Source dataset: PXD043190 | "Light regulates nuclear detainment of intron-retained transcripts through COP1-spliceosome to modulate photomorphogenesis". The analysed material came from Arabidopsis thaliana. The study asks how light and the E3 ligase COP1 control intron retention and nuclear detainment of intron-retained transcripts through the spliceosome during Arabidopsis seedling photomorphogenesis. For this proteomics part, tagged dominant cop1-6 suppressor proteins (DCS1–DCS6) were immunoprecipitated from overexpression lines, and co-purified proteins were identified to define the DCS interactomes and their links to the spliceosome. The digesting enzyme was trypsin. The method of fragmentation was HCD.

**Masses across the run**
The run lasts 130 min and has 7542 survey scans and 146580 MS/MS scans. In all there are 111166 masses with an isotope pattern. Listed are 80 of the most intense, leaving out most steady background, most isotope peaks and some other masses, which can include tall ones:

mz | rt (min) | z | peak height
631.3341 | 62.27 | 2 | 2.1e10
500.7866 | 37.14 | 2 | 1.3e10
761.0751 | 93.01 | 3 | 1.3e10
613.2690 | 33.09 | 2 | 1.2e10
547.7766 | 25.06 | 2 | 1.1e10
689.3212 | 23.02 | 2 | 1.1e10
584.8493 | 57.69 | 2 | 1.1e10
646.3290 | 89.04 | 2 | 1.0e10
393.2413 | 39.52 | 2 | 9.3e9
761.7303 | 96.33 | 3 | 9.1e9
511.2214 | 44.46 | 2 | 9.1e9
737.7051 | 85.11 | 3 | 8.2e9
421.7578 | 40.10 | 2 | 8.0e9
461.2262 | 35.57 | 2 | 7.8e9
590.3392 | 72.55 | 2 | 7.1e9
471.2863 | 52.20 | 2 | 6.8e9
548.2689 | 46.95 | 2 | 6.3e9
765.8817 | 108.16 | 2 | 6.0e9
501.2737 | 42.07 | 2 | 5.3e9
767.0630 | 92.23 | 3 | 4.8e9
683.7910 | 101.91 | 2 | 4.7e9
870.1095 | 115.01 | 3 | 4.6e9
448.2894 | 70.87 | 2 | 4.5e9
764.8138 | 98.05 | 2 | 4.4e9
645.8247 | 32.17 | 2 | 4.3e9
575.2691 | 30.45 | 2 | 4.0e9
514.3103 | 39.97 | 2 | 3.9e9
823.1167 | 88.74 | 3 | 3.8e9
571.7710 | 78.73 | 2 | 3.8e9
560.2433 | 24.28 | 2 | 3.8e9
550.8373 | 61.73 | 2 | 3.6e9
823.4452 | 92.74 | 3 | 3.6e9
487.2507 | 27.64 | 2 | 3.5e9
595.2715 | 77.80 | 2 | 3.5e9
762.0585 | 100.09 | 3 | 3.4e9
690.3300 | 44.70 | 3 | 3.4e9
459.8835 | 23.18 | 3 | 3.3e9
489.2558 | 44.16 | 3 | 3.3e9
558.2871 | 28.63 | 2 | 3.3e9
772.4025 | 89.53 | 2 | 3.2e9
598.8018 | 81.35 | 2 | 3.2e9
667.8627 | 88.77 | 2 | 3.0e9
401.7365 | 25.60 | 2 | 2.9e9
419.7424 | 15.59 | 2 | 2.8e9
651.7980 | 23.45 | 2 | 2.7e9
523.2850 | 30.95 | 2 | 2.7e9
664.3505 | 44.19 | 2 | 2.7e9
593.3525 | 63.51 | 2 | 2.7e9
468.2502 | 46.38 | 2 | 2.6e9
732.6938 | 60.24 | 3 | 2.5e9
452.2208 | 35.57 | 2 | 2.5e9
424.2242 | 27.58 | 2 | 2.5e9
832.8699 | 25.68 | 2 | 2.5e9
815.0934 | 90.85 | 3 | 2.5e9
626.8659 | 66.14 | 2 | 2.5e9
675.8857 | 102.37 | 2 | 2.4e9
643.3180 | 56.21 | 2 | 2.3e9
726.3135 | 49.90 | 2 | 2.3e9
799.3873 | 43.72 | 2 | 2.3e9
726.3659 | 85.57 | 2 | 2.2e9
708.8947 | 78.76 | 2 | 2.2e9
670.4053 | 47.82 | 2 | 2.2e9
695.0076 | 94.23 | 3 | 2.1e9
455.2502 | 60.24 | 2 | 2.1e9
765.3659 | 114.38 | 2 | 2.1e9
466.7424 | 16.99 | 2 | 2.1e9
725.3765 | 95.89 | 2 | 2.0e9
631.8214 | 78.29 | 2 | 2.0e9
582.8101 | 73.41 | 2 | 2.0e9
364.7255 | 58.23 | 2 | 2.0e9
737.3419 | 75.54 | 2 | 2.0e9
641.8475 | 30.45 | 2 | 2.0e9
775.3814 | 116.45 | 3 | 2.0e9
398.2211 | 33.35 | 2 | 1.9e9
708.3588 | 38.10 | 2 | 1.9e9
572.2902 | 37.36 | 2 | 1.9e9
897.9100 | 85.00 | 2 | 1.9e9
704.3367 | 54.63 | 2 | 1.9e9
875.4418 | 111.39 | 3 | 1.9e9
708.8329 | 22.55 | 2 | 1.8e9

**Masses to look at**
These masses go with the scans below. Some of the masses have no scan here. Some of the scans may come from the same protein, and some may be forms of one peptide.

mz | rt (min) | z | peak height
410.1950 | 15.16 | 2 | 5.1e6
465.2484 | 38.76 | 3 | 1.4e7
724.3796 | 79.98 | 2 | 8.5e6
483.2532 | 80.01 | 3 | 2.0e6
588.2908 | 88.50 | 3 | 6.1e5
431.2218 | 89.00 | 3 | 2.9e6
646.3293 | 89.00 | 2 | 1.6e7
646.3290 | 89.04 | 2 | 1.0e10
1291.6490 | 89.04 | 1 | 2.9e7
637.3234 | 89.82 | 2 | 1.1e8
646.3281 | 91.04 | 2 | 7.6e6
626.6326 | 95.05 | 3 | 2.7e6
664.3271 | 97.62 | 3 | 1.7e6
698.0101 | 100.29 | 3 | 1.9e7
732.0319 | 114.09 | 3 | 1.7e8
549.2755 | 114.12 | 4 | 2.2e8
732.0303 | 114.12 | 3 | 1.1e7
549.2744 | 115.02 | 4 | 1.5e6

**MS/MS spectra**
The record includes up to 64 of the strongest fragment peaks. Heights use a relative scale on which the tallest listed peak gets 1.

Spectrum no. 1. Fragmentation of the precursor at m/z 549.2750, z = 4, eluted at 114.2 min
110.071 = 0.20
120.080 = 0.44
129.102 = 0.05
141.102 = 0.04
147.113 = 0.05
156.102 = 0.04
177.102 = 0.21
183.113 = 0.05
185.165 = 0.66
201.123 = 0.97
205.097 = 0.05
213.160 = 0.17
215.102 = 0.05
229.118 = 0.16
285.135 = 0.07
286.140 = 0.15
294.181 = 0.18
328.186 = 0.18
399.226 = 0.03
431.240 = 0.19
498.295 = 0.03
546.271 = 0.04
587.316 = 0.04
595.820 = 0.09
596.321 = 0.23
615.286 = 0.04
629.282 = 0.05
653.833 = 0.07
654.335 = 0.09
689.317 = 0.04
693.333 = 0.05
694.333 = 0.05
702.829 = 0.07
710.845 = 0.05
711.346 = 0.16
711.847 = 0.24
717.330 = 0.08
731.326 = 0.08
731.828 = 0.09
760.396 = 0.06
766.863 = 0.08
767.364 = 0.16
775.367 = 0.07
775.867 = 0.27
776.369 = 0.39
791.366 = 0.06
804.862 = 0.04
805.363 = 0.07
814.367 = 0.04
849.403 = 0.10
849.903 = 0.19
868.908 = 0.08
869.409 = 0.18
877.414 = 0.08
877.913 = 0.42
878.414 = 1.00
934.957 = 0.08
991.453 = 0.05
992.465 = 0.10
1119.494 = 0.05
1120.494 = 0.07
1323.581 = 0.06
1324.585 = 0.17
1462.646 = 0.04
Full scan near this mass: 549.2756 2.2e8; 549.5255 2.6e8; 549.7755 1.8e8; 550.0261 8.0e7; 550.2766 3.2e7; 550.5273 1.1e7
Fragment annotation:
110.071,H immonium
120.080,F immonium
129.102,y1-H2O
147.113,y1
185.165,a2
213.160,b2
286.140,DLG internal
294.181,y2
328.186,b3
431.240,y3
498.295,b5
546.271,y4
595.820,y9++
693.333,y5
694.333,y17+++
710.845,y11++
775.367,y12++
877.414,y14++
Matches:
  LVDLGFEDDIREVFDHFK: 99%

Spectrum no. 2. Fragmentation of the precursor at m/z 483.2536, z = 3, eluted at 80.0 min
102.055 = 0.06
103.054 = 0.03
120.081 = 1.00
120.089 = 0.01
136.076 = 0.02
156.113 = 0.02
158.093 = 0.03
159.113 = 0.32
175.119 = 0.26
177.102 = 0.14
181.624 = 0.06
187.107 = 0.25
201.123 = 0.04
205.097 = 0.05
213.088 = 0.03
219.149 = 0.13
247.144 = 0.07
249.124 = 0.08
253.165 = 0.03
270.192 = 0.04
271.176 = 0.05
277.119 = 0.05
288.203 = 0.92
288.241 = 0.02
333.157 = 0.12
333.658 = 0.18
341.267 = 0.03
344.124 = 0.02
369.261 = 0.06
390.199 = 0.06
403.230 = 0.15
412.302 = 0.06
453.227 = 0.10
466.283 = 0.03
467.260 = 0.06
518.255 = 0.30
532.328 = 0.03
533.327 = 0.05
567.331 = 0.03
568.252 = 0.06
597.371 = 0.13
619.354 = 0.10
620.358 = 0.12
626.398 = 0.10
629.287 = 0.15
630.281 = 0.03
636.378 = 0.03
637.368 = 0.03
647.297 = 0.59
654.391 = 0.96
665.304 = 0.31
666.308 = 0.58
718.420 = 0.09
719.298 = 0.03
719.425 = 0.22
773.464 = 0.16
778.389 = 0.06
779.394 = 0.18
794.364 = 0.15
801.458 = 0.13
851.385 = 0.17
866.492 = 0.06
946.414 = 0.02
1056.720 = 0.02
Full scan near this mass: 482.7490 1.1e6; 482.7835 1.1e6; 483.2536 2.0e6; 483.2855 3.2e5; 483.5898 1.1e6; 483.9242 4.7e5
Fragment annotation:
102.055,E immonium
120.081,F immonium
158.093,y1-NH3
175.119,y1
177.102,GF-CO internal
205.097,GF internal
249.124,FE-CO internal
253.165,b2-NH3
270.192,b2
271.176,y2-NH3
277.119,FE internal
288.203,y2
341.267,a3
369.261,b3
403.230,y3
467.260,b4-NH3
518.255,y4
597.371,b5
626.398,a6
629.287,y5-H2O
636.378,b6-H2O
637.368,b6-NH3
647.297,y5
654.391,b6
773.464,a7
794.364,y6
801.458,b7
851.385,y7
Matches:
  RLVDLGFEDDIR: 99%

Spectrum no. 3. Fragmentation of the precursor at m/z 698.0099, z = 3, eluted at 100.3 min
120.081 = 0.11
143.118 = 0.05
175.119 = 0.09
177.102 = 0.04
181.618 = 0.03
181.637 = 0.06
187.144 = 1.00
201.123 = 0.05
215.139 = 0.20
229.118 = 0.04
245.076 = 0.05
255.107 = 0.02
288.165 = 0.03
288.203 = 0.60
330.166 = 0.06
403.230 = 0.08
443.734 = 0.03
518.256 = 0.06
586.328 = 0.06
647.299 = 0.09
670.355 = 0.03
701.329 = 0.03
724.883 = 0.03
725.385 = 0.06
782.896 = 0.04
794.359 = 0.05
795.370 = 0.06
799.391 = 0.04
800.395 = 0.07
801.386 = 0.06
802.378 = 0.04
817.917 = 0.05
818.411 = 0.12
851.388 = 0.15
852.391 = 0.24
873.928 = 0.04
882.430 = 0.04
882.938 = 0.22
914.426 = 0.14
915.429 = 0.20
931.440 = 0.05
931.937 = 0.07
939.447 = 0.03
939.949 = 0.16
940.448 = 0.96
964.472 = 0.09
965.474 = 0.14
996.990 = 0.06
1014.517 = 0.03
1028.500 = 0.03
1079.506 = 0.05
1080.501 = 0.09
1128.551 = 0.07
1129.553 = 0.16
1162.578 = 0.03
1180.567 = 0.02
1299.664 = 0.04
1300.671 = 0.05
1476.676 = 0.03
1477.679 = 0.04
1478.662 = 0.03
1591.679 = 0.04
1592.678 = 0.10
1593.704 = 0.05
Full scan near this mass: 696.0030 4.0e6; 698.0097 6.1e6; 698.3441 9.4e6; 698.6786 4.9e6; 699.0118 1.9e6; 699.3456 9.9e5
Relative to scan 2, the neutral mass is about 644.27 Da heavier. The peaks in common include scan 2's y1, y2, y3, y4, y5 and y7.
Fragment annotation:
120.081,F immonium
175.119,y1
187.144,a2
201.123,LD-CO internal
215.139,b2
229.118,LD internal
245.076,DE internal
288.203,y2
330.166,b3
403.230,y3
518.256,y4
647.299,y5
851.388,y7
939.447,y16++
964.472,y8
1079.506,y9
1128.551,b10
Matches:
  TLDEADRLVDLGFEDDIR: 99%

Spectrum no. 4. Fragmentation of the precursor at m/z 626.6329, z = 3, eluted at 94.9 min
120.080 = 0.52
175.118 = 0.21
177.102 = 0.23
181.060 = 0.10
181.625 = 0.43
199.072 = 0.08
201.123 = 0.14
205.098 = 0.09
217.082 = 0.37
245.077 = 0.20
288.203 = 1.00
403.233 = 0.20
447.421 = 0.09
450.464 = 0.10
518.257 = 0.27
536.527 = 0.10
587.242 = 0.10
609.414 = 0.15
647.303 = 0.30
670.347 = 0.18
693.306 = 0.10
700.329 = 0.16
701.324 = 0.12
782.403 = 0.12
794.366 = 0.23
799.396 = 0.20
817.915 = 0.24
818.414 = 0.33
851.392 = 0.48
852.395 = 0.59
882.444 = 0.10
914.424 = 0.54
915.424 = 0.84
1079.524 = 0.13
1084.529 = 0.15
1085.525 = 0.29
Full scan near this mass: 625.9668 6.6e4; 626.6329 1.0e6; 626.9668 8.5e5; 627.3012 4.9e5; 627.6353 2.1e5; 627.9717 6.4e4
Against scan 3, the neutral mass is about 214.13 Da lighter. Recurring here: that scan's y1, y2, y3, y4, y5 and y7. Shifted by that mass: that scan's b10 to 914.424 (b8 here).
Fragment annotation:
120.080,F immonium
175.118,y1
177.102,GF-CO internal
205.098,GF internal
217.082,a2
245.077,b2
288.203,y2
403.233,y3
518.257,y4
587.242,b5
647.303,y5
700.329,b6
794.366,y6
799.396,b7
851.392,y7
852.395,b15++
914.424,b8
1084.529,b10
Matches:
  DEADRLVDLGFEDDIR: 99%

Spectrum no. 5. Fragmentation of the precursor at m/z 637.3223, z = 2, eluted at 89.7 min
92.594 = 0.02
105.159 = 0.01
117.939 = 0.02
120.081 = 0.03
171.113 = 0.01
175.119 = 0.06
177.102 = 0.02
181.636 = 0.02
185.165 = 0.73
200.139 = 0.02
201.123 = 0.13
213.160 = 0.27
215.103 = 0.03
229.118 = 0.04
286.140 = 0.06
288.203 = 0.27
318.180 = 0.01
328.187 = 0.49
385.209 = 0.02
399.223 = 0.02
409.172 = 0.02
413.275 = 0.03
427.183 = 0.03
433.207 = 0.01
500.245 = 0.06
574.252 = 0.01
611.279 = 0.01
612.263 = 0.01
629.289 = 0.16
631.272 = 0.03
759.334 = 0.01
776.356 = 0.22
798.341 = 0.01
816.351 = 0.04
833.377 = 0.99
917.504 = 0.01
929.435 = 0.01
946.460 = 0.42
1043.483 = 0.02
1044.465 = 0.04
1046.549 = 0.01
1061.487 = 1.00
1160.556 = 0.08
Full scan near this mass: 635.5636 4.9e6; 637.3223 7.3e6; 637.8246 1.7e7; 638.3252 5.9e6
Fragment annotation:
120.081,F immonium
171.113,LG internal
175.119,y1
185.165,a2
201.123,DL-CO internal
213.160,b2
215.103,VD internal
229.118,DL internal
286.140,DLG internal
288.203,y2
318.180,LGF internal
328.187,b3
385.209,VDLG internal
433.207,DLGF internal
500.245,y4
611.279,y5-H2O
612.263,y5-NH3
629.289,y5
759.334,y6-NH3
776.356,y6
816.351,y7-NH3
833.377,y7
929.435,y8-NH3
946.460,y8
1043.483,y9-H2O
1044.465,y9-NH3
1061.487,y9
1160.556,y10
Matches:
  LVDLGFED(-h2o)DIR: 45%
  LVDLGFEDD(-h2o)IR: 45%

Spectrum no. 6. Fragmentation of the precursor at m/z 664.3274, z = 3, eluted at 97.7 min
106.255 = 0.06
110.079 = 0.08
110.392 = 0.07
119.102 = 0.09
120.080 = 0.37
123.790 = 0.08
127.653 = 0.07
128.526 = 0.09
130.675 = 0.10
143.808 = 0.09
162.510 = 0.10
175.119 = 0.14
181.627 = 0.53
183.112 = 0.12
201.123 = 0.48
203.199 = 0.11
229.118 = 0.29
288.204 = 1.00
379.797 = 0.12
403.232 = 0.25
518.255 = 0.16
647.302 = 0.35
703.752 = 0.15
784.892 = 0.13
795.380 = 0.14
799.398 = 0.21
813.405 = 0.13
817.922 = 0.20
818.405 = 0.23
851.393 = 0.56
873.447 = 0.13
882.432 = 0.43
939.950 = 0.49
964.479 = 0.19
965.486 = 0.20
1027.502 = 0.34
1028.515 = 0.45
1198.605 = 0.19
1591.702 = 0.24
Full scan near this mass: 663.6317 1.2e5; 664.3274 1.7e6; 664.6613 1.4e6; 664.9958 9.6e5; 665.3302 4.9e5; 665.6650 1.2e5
Against scan 3, the neutral mass is about 101.05 Da lighter. The peaks in common include that scan's y1, y2, y3, y4, y5, y7 and y8. Shifted by that mass: that scan's b3 to 229.118 (b2 here), b10 to 1027.502 (b9 here).
Fragment annotation:
120.080,F immonium
175.119,y1
201.123,a2
229.118,b2
288.204,y2
403.232,y3
518.255,y4
647.302,y5
813.405,b7
851.393,y7
964.479,y8
965.486,y8 isotope
1027.502,b9
Matches:
  LDEADRLVDLGFEDDIR: 99%

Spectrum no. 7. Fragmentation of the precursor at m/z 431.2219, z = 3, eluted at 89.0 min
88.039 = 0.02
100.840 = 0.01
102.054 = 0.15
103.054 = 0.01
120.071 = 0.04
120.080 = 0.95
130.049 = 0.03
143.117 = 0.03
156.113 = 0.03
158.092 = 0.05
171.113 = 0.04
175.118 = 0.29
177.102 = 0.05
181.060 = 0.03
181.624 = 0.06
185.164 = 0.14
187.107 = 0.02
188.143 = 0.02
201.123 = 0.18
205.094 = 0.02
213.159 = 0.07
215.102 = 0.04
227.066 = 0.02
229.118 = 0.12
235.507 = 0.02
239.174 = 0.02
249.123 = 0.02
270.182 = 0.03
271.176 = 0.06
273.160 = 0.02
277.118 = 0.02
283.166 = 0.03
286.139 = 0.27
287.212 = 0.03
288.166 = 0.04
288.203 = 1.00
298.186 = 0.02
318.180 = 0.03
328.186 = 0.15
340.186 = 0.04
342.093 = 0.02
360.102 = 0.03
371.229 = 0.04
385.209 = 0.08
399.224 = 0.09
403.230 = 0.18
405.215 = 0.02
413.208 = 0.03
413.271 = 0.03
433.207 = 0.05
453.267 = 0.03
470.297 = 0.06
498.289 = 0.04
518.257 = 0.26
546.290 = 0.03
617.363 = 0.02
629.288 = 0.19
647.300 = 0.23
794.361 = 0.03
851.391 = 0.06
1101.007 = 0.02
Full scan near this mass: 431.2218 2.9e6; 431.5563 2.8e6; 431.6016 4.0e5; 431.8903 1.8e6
Compared with scan 2, the neutral mass is about 156.10 Da lighter. Recurring here: that scan's y1, y2, y3, y4, y5, y6 and y7. Moved by the same mass: that scan's b3 to 213.159 (b2 here), b6 to 498.289 (b5 here).
Fragment annotation:
88.039,D immonium
102.054,E immonium
120.080,F immonium
143.117,LG-CO internal
158.092,y1-NH3
171.113,LG internal
175.118,y1
185.164,a2
187.107,VD-CO internal
201.123,DL-CO internal
213.159,b2
215.102,VD internal
229.118,DL internal
249.123,FE-CO internal
271.176,y2-NH3
277.118,FE internal
286.139,DLG internal
288.203,y2
318.180,LGF internal
328.186,b3
342.093,EDD-H2O internal
360.102,EDD internal
385.209,VDLG internal
403.230,y3
433.207,DLGF internal
470.297,a5
498.289,b5
518.257,y4
629.288,y5-H2O
647.300,y5
794.361,y6
851.391,y7
Matches:
  LVDLGFEDDIR: 99%

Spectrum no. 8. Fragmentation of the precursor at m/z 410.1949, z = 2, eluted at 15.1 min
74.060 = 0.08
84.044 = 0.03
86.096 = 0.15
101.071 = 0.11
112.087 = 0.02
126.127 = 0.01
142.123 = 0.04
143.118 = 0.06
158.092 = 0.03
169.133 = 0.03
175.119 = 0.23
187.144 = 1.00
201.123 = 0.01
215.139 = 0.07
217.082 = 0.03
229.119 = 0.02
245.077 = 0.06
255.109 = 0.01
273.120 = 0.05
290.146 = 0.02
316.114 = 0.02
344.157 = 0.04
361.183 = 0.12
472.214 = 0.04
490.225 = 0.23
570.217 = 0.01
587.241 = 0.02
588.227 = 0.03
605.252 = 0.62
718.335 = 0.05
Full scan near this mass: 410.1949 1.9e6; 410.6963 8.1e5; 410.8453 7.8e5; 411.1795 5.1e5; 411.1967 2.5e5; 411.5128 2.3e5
Fragment annotation:
74.060,a1
84.044,E-H2O immonium
86.096,L/I immonium
112.087,R-NH3 immonium
158.092,y1-NH3
175.119,y1
187.144,a2
201.123,LD-CO internal
215.139,b2
217.082,DE-CO internal
229.119,LD internal
245.077,DE internal
273.120,y2-NH3
290.146,y2
316.114,DEA internal
344.157,y3-NH3
361.183,y3
472.214,y4-H2O
490.225,y4
587.241,y5-H2O
588.227,y5-NH3
605.252,y5
718.335,y6
Matches:
  TLDEADR: 99%

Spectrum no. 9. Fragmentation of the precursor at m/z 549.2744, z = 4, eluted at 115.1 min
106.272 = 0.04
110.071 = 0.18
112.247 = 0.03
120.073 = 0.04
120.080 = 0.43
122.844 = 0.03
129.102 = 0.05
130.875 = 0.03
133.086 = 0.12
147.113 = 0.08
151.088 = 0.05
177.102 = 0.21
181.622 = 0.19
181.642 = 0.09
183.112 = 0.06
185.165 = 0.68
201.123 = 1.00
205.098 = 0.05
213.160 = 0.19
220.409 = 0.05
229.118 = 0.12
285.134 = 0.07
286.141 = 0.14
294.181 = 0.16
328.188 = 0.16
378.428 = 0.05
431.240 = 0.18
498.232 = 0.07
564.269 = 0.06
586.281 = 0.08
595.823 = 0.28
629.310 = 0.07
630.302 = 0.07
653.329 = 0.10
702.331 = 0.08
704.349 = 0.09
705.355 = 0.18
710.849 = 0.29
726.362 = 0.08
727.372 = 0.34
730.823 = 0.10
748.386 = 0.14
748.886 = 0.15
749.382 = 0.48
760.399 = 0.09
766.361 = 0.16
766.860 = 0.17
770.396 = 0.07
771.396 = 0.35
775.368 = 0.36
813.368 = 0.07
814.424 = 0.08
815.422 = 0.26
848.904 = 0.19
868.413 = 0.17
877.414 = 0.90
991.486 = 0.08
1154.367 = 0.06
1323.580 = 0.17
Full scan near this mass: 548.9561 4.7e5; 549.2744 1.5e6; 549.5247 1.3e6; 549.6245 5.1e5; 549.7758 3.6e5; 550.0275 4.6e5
Same precursor as scan 1. Recurring here: scan 1's b3, y1, y2, y3, y9++, y11++, y12++ and y14++.
Fragment annotation:
110.071,H immonium
120.080,F immonium
129.102,y1-H2O
147.113,y1
177.102,GF-CO internal
185.165,a2
201.123,DL-CO internal
205.098,GF internal
213.160,b2
229.118,DL internal
285.134,HF internal
286.141,DLG internal
294.181,y2
328.188,b3
431.240,y3
595.823,y9++
653.329,y10++
702.331,y11-NH3++
710.849,y11++
766.361,y12-H2O++
766.860,y12-NH3++
775.368,y12++
848.904,y13++
868.413,y14-H2O++
877.414,y14++
Matches:
  LVDLGFEDDIREVFDHFK: 99%

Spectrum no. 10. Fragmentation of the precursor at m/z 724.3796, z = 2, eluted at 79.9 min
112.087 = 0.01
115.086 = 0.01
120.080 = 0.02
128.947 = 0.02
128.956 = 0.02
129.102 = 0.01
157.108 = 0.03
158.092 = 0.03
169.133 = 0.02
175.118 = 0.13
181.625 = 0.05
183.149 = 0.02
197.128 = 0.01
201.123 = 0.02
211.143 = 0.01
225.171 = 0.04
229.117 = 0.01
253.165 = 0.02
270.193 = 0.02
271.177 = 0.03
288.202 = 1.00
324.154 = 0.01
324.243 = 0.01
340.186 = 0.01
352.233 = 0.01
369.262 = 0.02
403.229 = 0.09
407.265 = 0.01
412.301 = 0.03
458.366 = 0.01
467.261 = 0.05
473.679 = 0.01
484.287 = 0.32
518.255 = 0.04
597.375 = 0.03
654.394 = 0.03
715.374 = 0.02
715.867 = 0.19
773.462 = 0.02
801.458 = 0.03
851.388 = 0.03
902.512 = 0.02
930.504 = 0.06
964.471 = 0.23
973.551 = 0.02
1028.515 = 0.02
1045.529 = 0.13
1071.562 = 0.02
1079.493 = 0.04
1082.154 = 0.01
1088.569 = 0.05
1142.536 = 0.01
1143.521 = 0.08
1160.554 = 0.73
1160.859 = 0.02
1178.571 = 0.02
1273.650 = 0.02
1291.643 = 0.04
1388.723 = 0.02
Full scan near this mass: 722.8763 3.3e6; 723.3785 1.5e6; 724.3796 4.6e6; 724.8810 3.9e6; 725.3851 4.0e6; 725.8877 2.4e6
The same neutral mass as scan 2, in a different charge state and at about the same time. Shared peaks include scan 2's b5, b6, b7, y1, y2, y3, y4 and y7.
Fragment annotation:
112.087,R-NH3 immonium
120.080,F immonium
157.108,y1-H2O
158.092,y1-NH3
175.118,y1
201.123,DL-CO internal
229.117,DL internal
253.165,b2-NH3
270.193,b2
271.177,y2-NH3
288.202,y2
352.233,b3-NH3
369.262,b3
403.229,y3
467.261,b4-NH3
484.287,b4
518.255,y4
597.375,b5
654.394,b6
715.374,parent-H2O++
715.867,parent-NH3++
773.462,a7
801.458,b7
851.388,y7
902.512,a8
930.504,b8
964.471,y8
1028.515,b9-NH3
1045.529,b9
1079.493,y9
1142.536,b10-H2O
1143.521,b10-NH3
1160.554,b10
1178.571,y10
1273.650,b11
1291.643,y11
Matches:
  RLVDLGFEDDIR: 99%

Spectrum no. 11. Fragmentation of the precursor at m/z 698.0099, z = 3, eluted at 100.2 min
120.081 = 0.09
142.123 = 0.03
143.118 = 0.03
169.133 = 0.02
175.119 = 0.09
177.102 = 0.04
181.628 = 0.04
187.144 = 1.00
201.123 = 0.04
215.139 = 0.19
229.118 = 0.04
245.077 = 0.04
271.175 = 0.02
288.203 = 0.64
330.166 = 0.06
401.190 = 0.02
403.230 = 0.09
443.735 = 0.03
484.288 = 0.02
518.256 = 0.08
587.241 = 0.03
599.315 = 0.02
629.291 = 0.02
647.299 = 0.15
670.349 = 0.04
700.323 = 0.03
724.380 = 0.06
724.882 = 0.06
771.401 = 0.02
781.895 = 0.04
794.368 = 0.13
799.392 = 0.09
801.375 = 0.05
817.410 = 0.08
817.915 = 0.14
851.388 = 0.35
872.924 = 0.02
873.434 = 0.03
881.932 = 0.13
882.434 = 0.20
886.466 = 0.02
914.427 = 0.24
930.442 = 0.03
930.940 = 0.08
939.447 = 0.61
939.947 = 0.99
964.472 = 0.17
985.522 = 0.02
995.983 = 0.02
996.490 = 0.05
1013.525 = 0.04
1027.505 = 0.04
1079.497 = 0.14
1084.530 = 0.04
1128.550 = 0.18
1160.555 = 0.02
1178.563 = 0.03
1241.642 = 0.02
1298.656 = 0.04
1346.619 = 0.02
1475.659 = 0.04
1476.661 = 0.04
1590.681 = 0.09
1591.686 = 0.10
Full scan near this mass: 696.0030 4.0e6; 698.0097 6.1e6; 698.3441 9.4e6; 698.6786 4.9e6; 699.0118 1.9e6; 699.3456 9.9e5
The same precursor as scan 3 and at about the same time. Shared peaks include that scan's y2, y3, y4, y5, y7, y8, y9 and y16++.
Fragment annotation:
120.081,F immonium
175.119,y1
187.144,a2
201.123,LD-CO internal
215.139,b2
229.118,LD internal
245.077,DE internal
271.175,y2-NH3
288.203,y2
330.166,b3
401.190,b7++
403.230,y3
484.288,DRLV internal
518.256,y4
629.291,y5-H2O
647.299,y5
724.380,y12++
724.882,y12++ isotope
781.895,y13++
794.368,y6
801.375,b7
817.410,y14++
817.915,y14++ isotope
851.388,y7
872.924,y15-H2O++
873.434,y15-H2O++ isotope
881.932,y15++
882.434,y15++ isotope
930.442,y16-H2O++
930.940,y16-NH3++
939.447,y16++
939.947,y16++ isotope
964.472,y8
995.983,y17++
996.490,b9-NH3
1013.525,b9
1079.497,y9
1128.550,b10
1160.555,y10-H2O
1178.563,y10
1241.642,b11
1298.656,b12
Matches:
  TLDEADRLVDLGFEDDIR: 99%

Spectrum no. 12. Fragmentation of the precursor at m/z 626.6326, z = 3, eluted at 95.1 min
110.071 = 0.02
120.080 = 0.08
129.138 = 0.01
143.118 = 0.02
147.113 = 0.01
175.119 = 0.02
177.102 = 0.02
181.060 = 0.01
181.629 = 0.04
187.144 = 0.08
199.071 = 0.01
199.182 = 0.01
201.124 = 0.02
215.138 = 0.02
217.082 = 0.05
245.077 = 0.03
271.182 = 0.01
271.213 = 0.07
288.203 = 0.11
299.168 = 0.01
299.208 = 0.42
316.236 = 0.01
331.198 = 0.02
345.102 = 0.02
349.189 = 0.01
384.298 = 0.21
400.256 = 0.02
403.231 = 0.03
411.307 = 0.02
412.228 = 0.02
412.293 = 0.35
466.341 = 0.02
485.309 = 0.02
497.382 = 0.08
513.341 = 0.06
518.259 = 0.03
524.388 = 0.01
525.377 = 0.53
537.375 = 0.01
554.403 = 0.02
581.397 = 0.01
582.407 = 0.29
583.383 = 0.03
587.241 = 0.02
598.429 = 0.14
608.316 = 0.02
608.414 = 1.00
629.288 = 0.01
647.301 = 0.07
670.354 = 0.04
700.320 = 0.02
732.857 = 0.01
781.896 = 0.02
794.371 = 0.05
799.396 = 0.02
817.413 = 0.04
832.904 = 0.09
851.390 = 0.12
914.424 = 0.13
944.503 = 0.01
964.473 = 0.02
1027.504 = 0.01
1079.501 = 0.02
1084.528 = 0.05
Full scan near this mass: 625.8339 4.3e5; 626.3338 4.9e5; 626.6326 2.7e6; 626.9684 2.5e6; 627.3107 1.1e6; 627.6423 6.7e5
The same precursor as scan 4 and at about the same time. Shared peaks include that scan's b10, y1, y2, y3, y4, y5, y6 and y7.
Fragment annotation:
120.080,F immonium
175.119,y1
217.082,a2
245.077,b2
288.203,y2
403.231,y3
518.259,y4
587.241,b5
629.288,y5-H2O
647.301,y5
700.320,b6
781.896,y13++
794.371,y6
799.396,b7
817.413,y14++
851.390,y7
914.424,b8
964.473,y8
1027.504,b9
1079.501,y9
1084.528,b10
Matches:
  DEADRLVDLGFEDDIR: 99%

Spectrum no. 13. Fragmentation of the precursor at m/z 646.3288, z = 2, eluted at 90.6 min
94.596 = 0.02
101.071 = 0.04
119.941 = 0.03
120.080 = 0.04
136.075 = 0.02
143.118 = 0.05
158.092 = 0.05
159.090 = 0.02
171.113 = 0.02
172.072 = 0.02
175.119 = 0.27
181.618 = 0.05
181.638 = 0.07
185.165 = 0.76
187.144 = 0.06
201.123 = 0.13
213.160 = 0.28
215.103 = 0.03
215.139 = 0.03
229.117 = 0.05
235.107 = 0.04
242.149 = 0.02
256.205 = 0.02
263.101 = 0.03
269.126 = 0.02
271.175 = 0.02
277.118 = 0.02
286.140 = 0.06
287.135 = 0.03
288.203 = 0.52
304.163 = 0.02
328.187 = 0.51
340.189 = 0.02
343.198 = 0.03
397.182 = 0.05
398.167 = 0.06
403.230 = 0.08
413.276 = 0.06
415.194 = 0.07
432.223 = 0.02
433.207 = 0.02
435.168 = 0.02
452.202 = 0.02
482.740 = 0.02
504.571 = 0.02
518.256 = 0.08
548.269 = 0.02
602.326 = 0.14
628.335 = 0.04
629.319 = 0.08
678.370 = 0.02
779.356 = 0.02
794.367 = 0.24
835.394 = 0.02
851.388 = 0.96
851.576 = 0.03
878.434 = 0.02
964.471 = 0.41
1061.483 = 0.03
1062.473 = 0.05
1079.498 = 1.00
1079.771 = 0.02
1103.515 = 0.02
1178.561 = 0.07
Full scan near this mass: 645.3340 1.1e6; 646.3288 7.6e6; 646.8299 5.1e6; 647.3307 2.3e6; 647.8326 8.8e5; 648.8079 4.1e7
The same neutral mass as scan 7, in a different charge state, but 2 min later. Shared peaks include that scan's b2, b3, y1, y2, y3, y4, y6 and y7.
Fragment annotation:
120.080,F immonium
143.118,LG-CO internal
158.092,y1-NH3
171.113,LG internal
175.119,y1
185.165,a2
201.123,DL-CO internal
213.160,b2
215.103,VD internal
229.117,DL internal
271.175,y2-NH3
277.118,FE internal
286.140,DLG internal
288.203,y2
328.187,b3
403.230,y3
433.207,DLGF internal
482.740,y8++
518.256,y4
794.367,y6
851.388,y7
964.471,y8
1061.483,y9-H2O
1062.473,y9-NH3
1079.498,y9
1178.561,y10
Matches:
  LVDLGFEDDIR: 99%

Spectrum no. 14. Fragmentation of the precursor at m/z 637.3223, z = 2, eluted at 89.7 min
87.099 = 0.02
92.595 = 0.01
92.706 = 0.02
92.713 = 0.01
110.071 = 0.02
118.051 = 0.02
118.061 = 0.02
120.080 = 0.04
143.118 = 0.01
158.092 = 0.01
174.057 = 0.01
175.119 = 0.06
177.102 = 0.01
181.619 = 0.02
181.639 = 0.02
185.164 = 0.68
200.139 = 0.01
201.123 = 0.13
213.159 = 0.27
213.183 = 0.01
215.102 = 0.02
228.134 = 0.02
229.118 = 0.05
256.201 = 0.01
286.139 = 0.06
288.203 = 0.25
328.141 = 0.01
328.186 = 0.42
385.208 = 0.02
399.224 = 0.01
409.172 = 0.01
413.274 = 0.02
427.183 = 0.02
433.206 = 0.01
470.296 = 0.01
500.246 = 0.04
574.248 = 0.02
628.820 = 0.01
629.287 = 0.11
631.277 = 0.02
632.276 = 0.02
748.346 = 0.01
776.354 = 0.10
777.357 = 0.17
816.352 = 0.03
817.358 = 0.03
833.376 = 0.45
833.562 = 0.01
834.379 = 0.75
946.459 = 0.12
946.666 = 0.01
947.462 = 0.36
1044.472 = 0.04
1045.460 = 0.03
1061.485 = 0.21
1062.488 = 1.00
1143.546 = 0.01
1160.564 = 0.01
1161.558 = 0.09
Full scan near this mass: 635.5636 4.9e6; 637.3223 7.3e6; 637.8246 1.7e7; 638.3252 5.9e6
Fragment annotation:
120.080,F immonium
158.092,y1-NH3
175.119,y1
185.164,a2
201.123,DL-CO internal
213.159,b2
215.102,VD internal
229.118,DL internal
286.139,DLG internal
288.203,y2
328.186,b3
385.208,VDLG internal
433.206,DLGF internal
500.246,y4
629.287,y5
776.354,y6
816.352,y7-NH3
833.376,y7
946.459,y8
1061.485,y9
1160.564,y10
Matches:
  LVDLGFED(-h2o)DIR: 45%
  LVDLGFEDD(-h2o)IR: 45%

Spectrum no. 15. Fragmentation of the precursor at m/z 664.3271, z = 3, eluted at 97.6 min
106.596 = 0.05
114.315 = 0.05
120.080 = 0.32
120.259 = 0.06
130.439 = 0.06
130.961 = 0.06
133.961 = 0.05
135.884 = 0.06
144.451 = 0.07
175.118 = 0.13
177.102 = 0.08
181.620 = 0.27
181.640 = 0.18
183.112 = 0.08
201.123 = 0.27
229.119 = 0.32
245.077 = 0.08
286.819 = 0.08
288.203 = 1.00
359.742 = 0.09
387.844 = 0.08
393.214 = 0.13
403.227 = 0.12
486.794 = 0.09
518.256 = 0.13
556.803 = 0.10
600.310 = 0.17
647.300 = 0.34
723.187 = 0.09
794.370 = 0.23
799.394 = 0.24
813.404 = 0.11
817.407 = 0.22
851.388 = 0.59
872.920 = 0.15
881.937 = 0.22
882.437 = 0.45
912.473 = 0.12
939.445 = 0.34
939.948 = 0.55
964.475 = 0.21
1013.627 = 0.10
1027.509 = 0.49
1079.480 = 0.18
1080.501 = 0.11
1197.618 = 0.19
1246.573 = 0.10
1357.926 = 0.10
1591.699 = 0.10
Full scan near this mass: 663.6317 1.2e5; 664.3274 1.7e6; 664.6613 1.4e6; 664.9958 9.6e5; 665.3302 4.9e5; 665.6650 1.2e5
Same precursor as scan 6 and at about the same time. Recurring here: scan 6's b9, y1, y2, y3, y4, y5, y7 and y8.
Fragment annotation:
120.080,F immonium
175.118,y1
201.123,a2
229.119,b2
245.077,DE internal
288.203,y2
403.227,y3
518.256,y4
647.300,y5
794.370,y6
813.404,b7
817.407,y14++
851.388,y7
872.920,y15-H2O++
881.937,y15++
882.437,y15++ isotope
912.473,b8
939.445,y16++
939.948,y16++ isotope
964.475,y8
1027.509,b9
1079.480,y9
1197.618,b11
Matches:
  LDEADRLVDLGFEDDIR: 99%

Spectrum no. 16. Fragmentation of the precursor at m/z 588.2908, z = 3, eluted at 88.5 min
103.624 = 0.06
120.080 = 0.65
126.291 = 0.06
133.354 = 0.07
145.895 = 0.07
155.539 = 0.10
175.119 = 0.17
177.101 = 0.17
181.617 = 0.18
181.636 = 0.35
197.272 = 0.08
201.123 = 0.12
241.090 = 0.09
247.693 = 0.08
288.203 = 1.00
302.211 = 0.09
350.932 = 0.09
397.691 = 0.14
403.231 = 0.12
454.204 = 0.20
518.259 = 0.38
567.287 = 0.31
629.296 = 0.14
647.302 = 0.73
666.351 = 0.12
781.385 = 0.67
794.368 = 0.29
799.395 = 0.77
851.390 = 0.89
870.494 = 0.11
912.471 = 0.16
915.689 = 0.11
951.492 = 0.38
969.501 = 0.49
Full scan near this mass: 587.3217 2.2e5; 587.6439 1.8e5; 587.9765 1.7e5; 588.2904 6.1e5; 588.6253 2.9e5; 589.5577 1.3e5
Compared with scan 12, this peptide measures about 115.03 Da lighter. Recurring here: that scan's y1, y2, y3, y4, y5, y6 and y7. Shifted by that mass: that scan's b8 to 799.395 (b7 here), b10 to 969.501 (b9 here).
Fragment annotation:
120.080,F immonium
175.119,y1
288.203,y2
397.691,y6++
403.231,y3
454.204,b4-H2O
518.259,y4
567.287,b5-H2O
629.296,y5-H2O
647.302,y5
666.351,b6-H2O
781.385,b7-H2O
794.368,y6
799.395,b7
851.390,y7
951.492,b9-H2O
969.501,b9
Matches:
  EADRLVDLGFEDDIR: 99%

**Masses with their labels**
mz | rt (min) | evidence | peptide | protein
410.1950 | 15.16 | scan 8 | TLDEADR | RH35 (or a close relative)
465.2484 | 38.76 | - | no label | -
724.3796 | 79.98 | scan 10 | RLVDLGFEDDIR | RH35 (or a close relative)
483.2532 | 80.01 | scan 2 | RLVDLGFEDDIR | RH35 (or a close relative)
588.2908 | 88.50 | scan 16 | EADRLVDLGFEDDIR | RH35 (or a close relative)
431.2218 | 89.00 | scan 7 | LVDLGFEDDIR | RH35 (or a close relative)
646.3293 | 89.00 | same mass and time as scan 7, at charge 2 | LVDLGFEDDIR | RH35 (or a close relative)
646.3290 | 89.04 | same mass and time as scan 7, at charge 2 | LVDLGFEDDIR | RH35 (or a close relative)
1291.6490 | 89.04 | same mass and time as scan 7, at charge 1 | LVDLGFEDDIR | RH35 (or a close relative)
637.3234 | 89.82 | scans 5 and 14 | LVDLGFED(-h2o)DIR (site uncertain) | RH35 (or a close relative)
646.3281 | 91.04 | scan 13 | LVDLGFEDDIR | RH35 (or a close relative)
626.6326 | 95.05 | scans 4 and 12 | DEADRLVDLGFEDDIR | RH35 (or a close relative)
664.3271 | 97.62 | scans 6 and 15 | LDEADRLVDLGFEDDIR | RH35 (or a close relative)
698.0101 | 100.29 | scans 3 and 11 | TLDEADRLVDLGFEDDIR | RH35 (or a close relative)
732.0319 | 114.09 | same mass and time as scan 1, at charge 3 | LVDLGFEDDIREVFDHFK | RH35
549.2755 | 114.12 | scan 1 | LVDLGFEDDIREVFDHFK | RH35
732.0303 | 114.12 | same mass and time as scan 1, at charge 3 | LVDLGFEDDIREVFDHFK | RH35
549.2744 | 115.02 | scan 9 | LVDLGFEDDIREVFDHFK | RH35

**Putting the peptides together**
- Scans 1, 2, 3, 4, 5, 6, 7, 8, 9, 10, 11, 12, 13, 14, 15 and 16: 8 peptides of DEAD-box ATP-dependent RNA helicase 35 (RH35, Q9LU46). These scans cover residues 307-331 of its 591 residues. 7 of the peptides could also come from a close relative.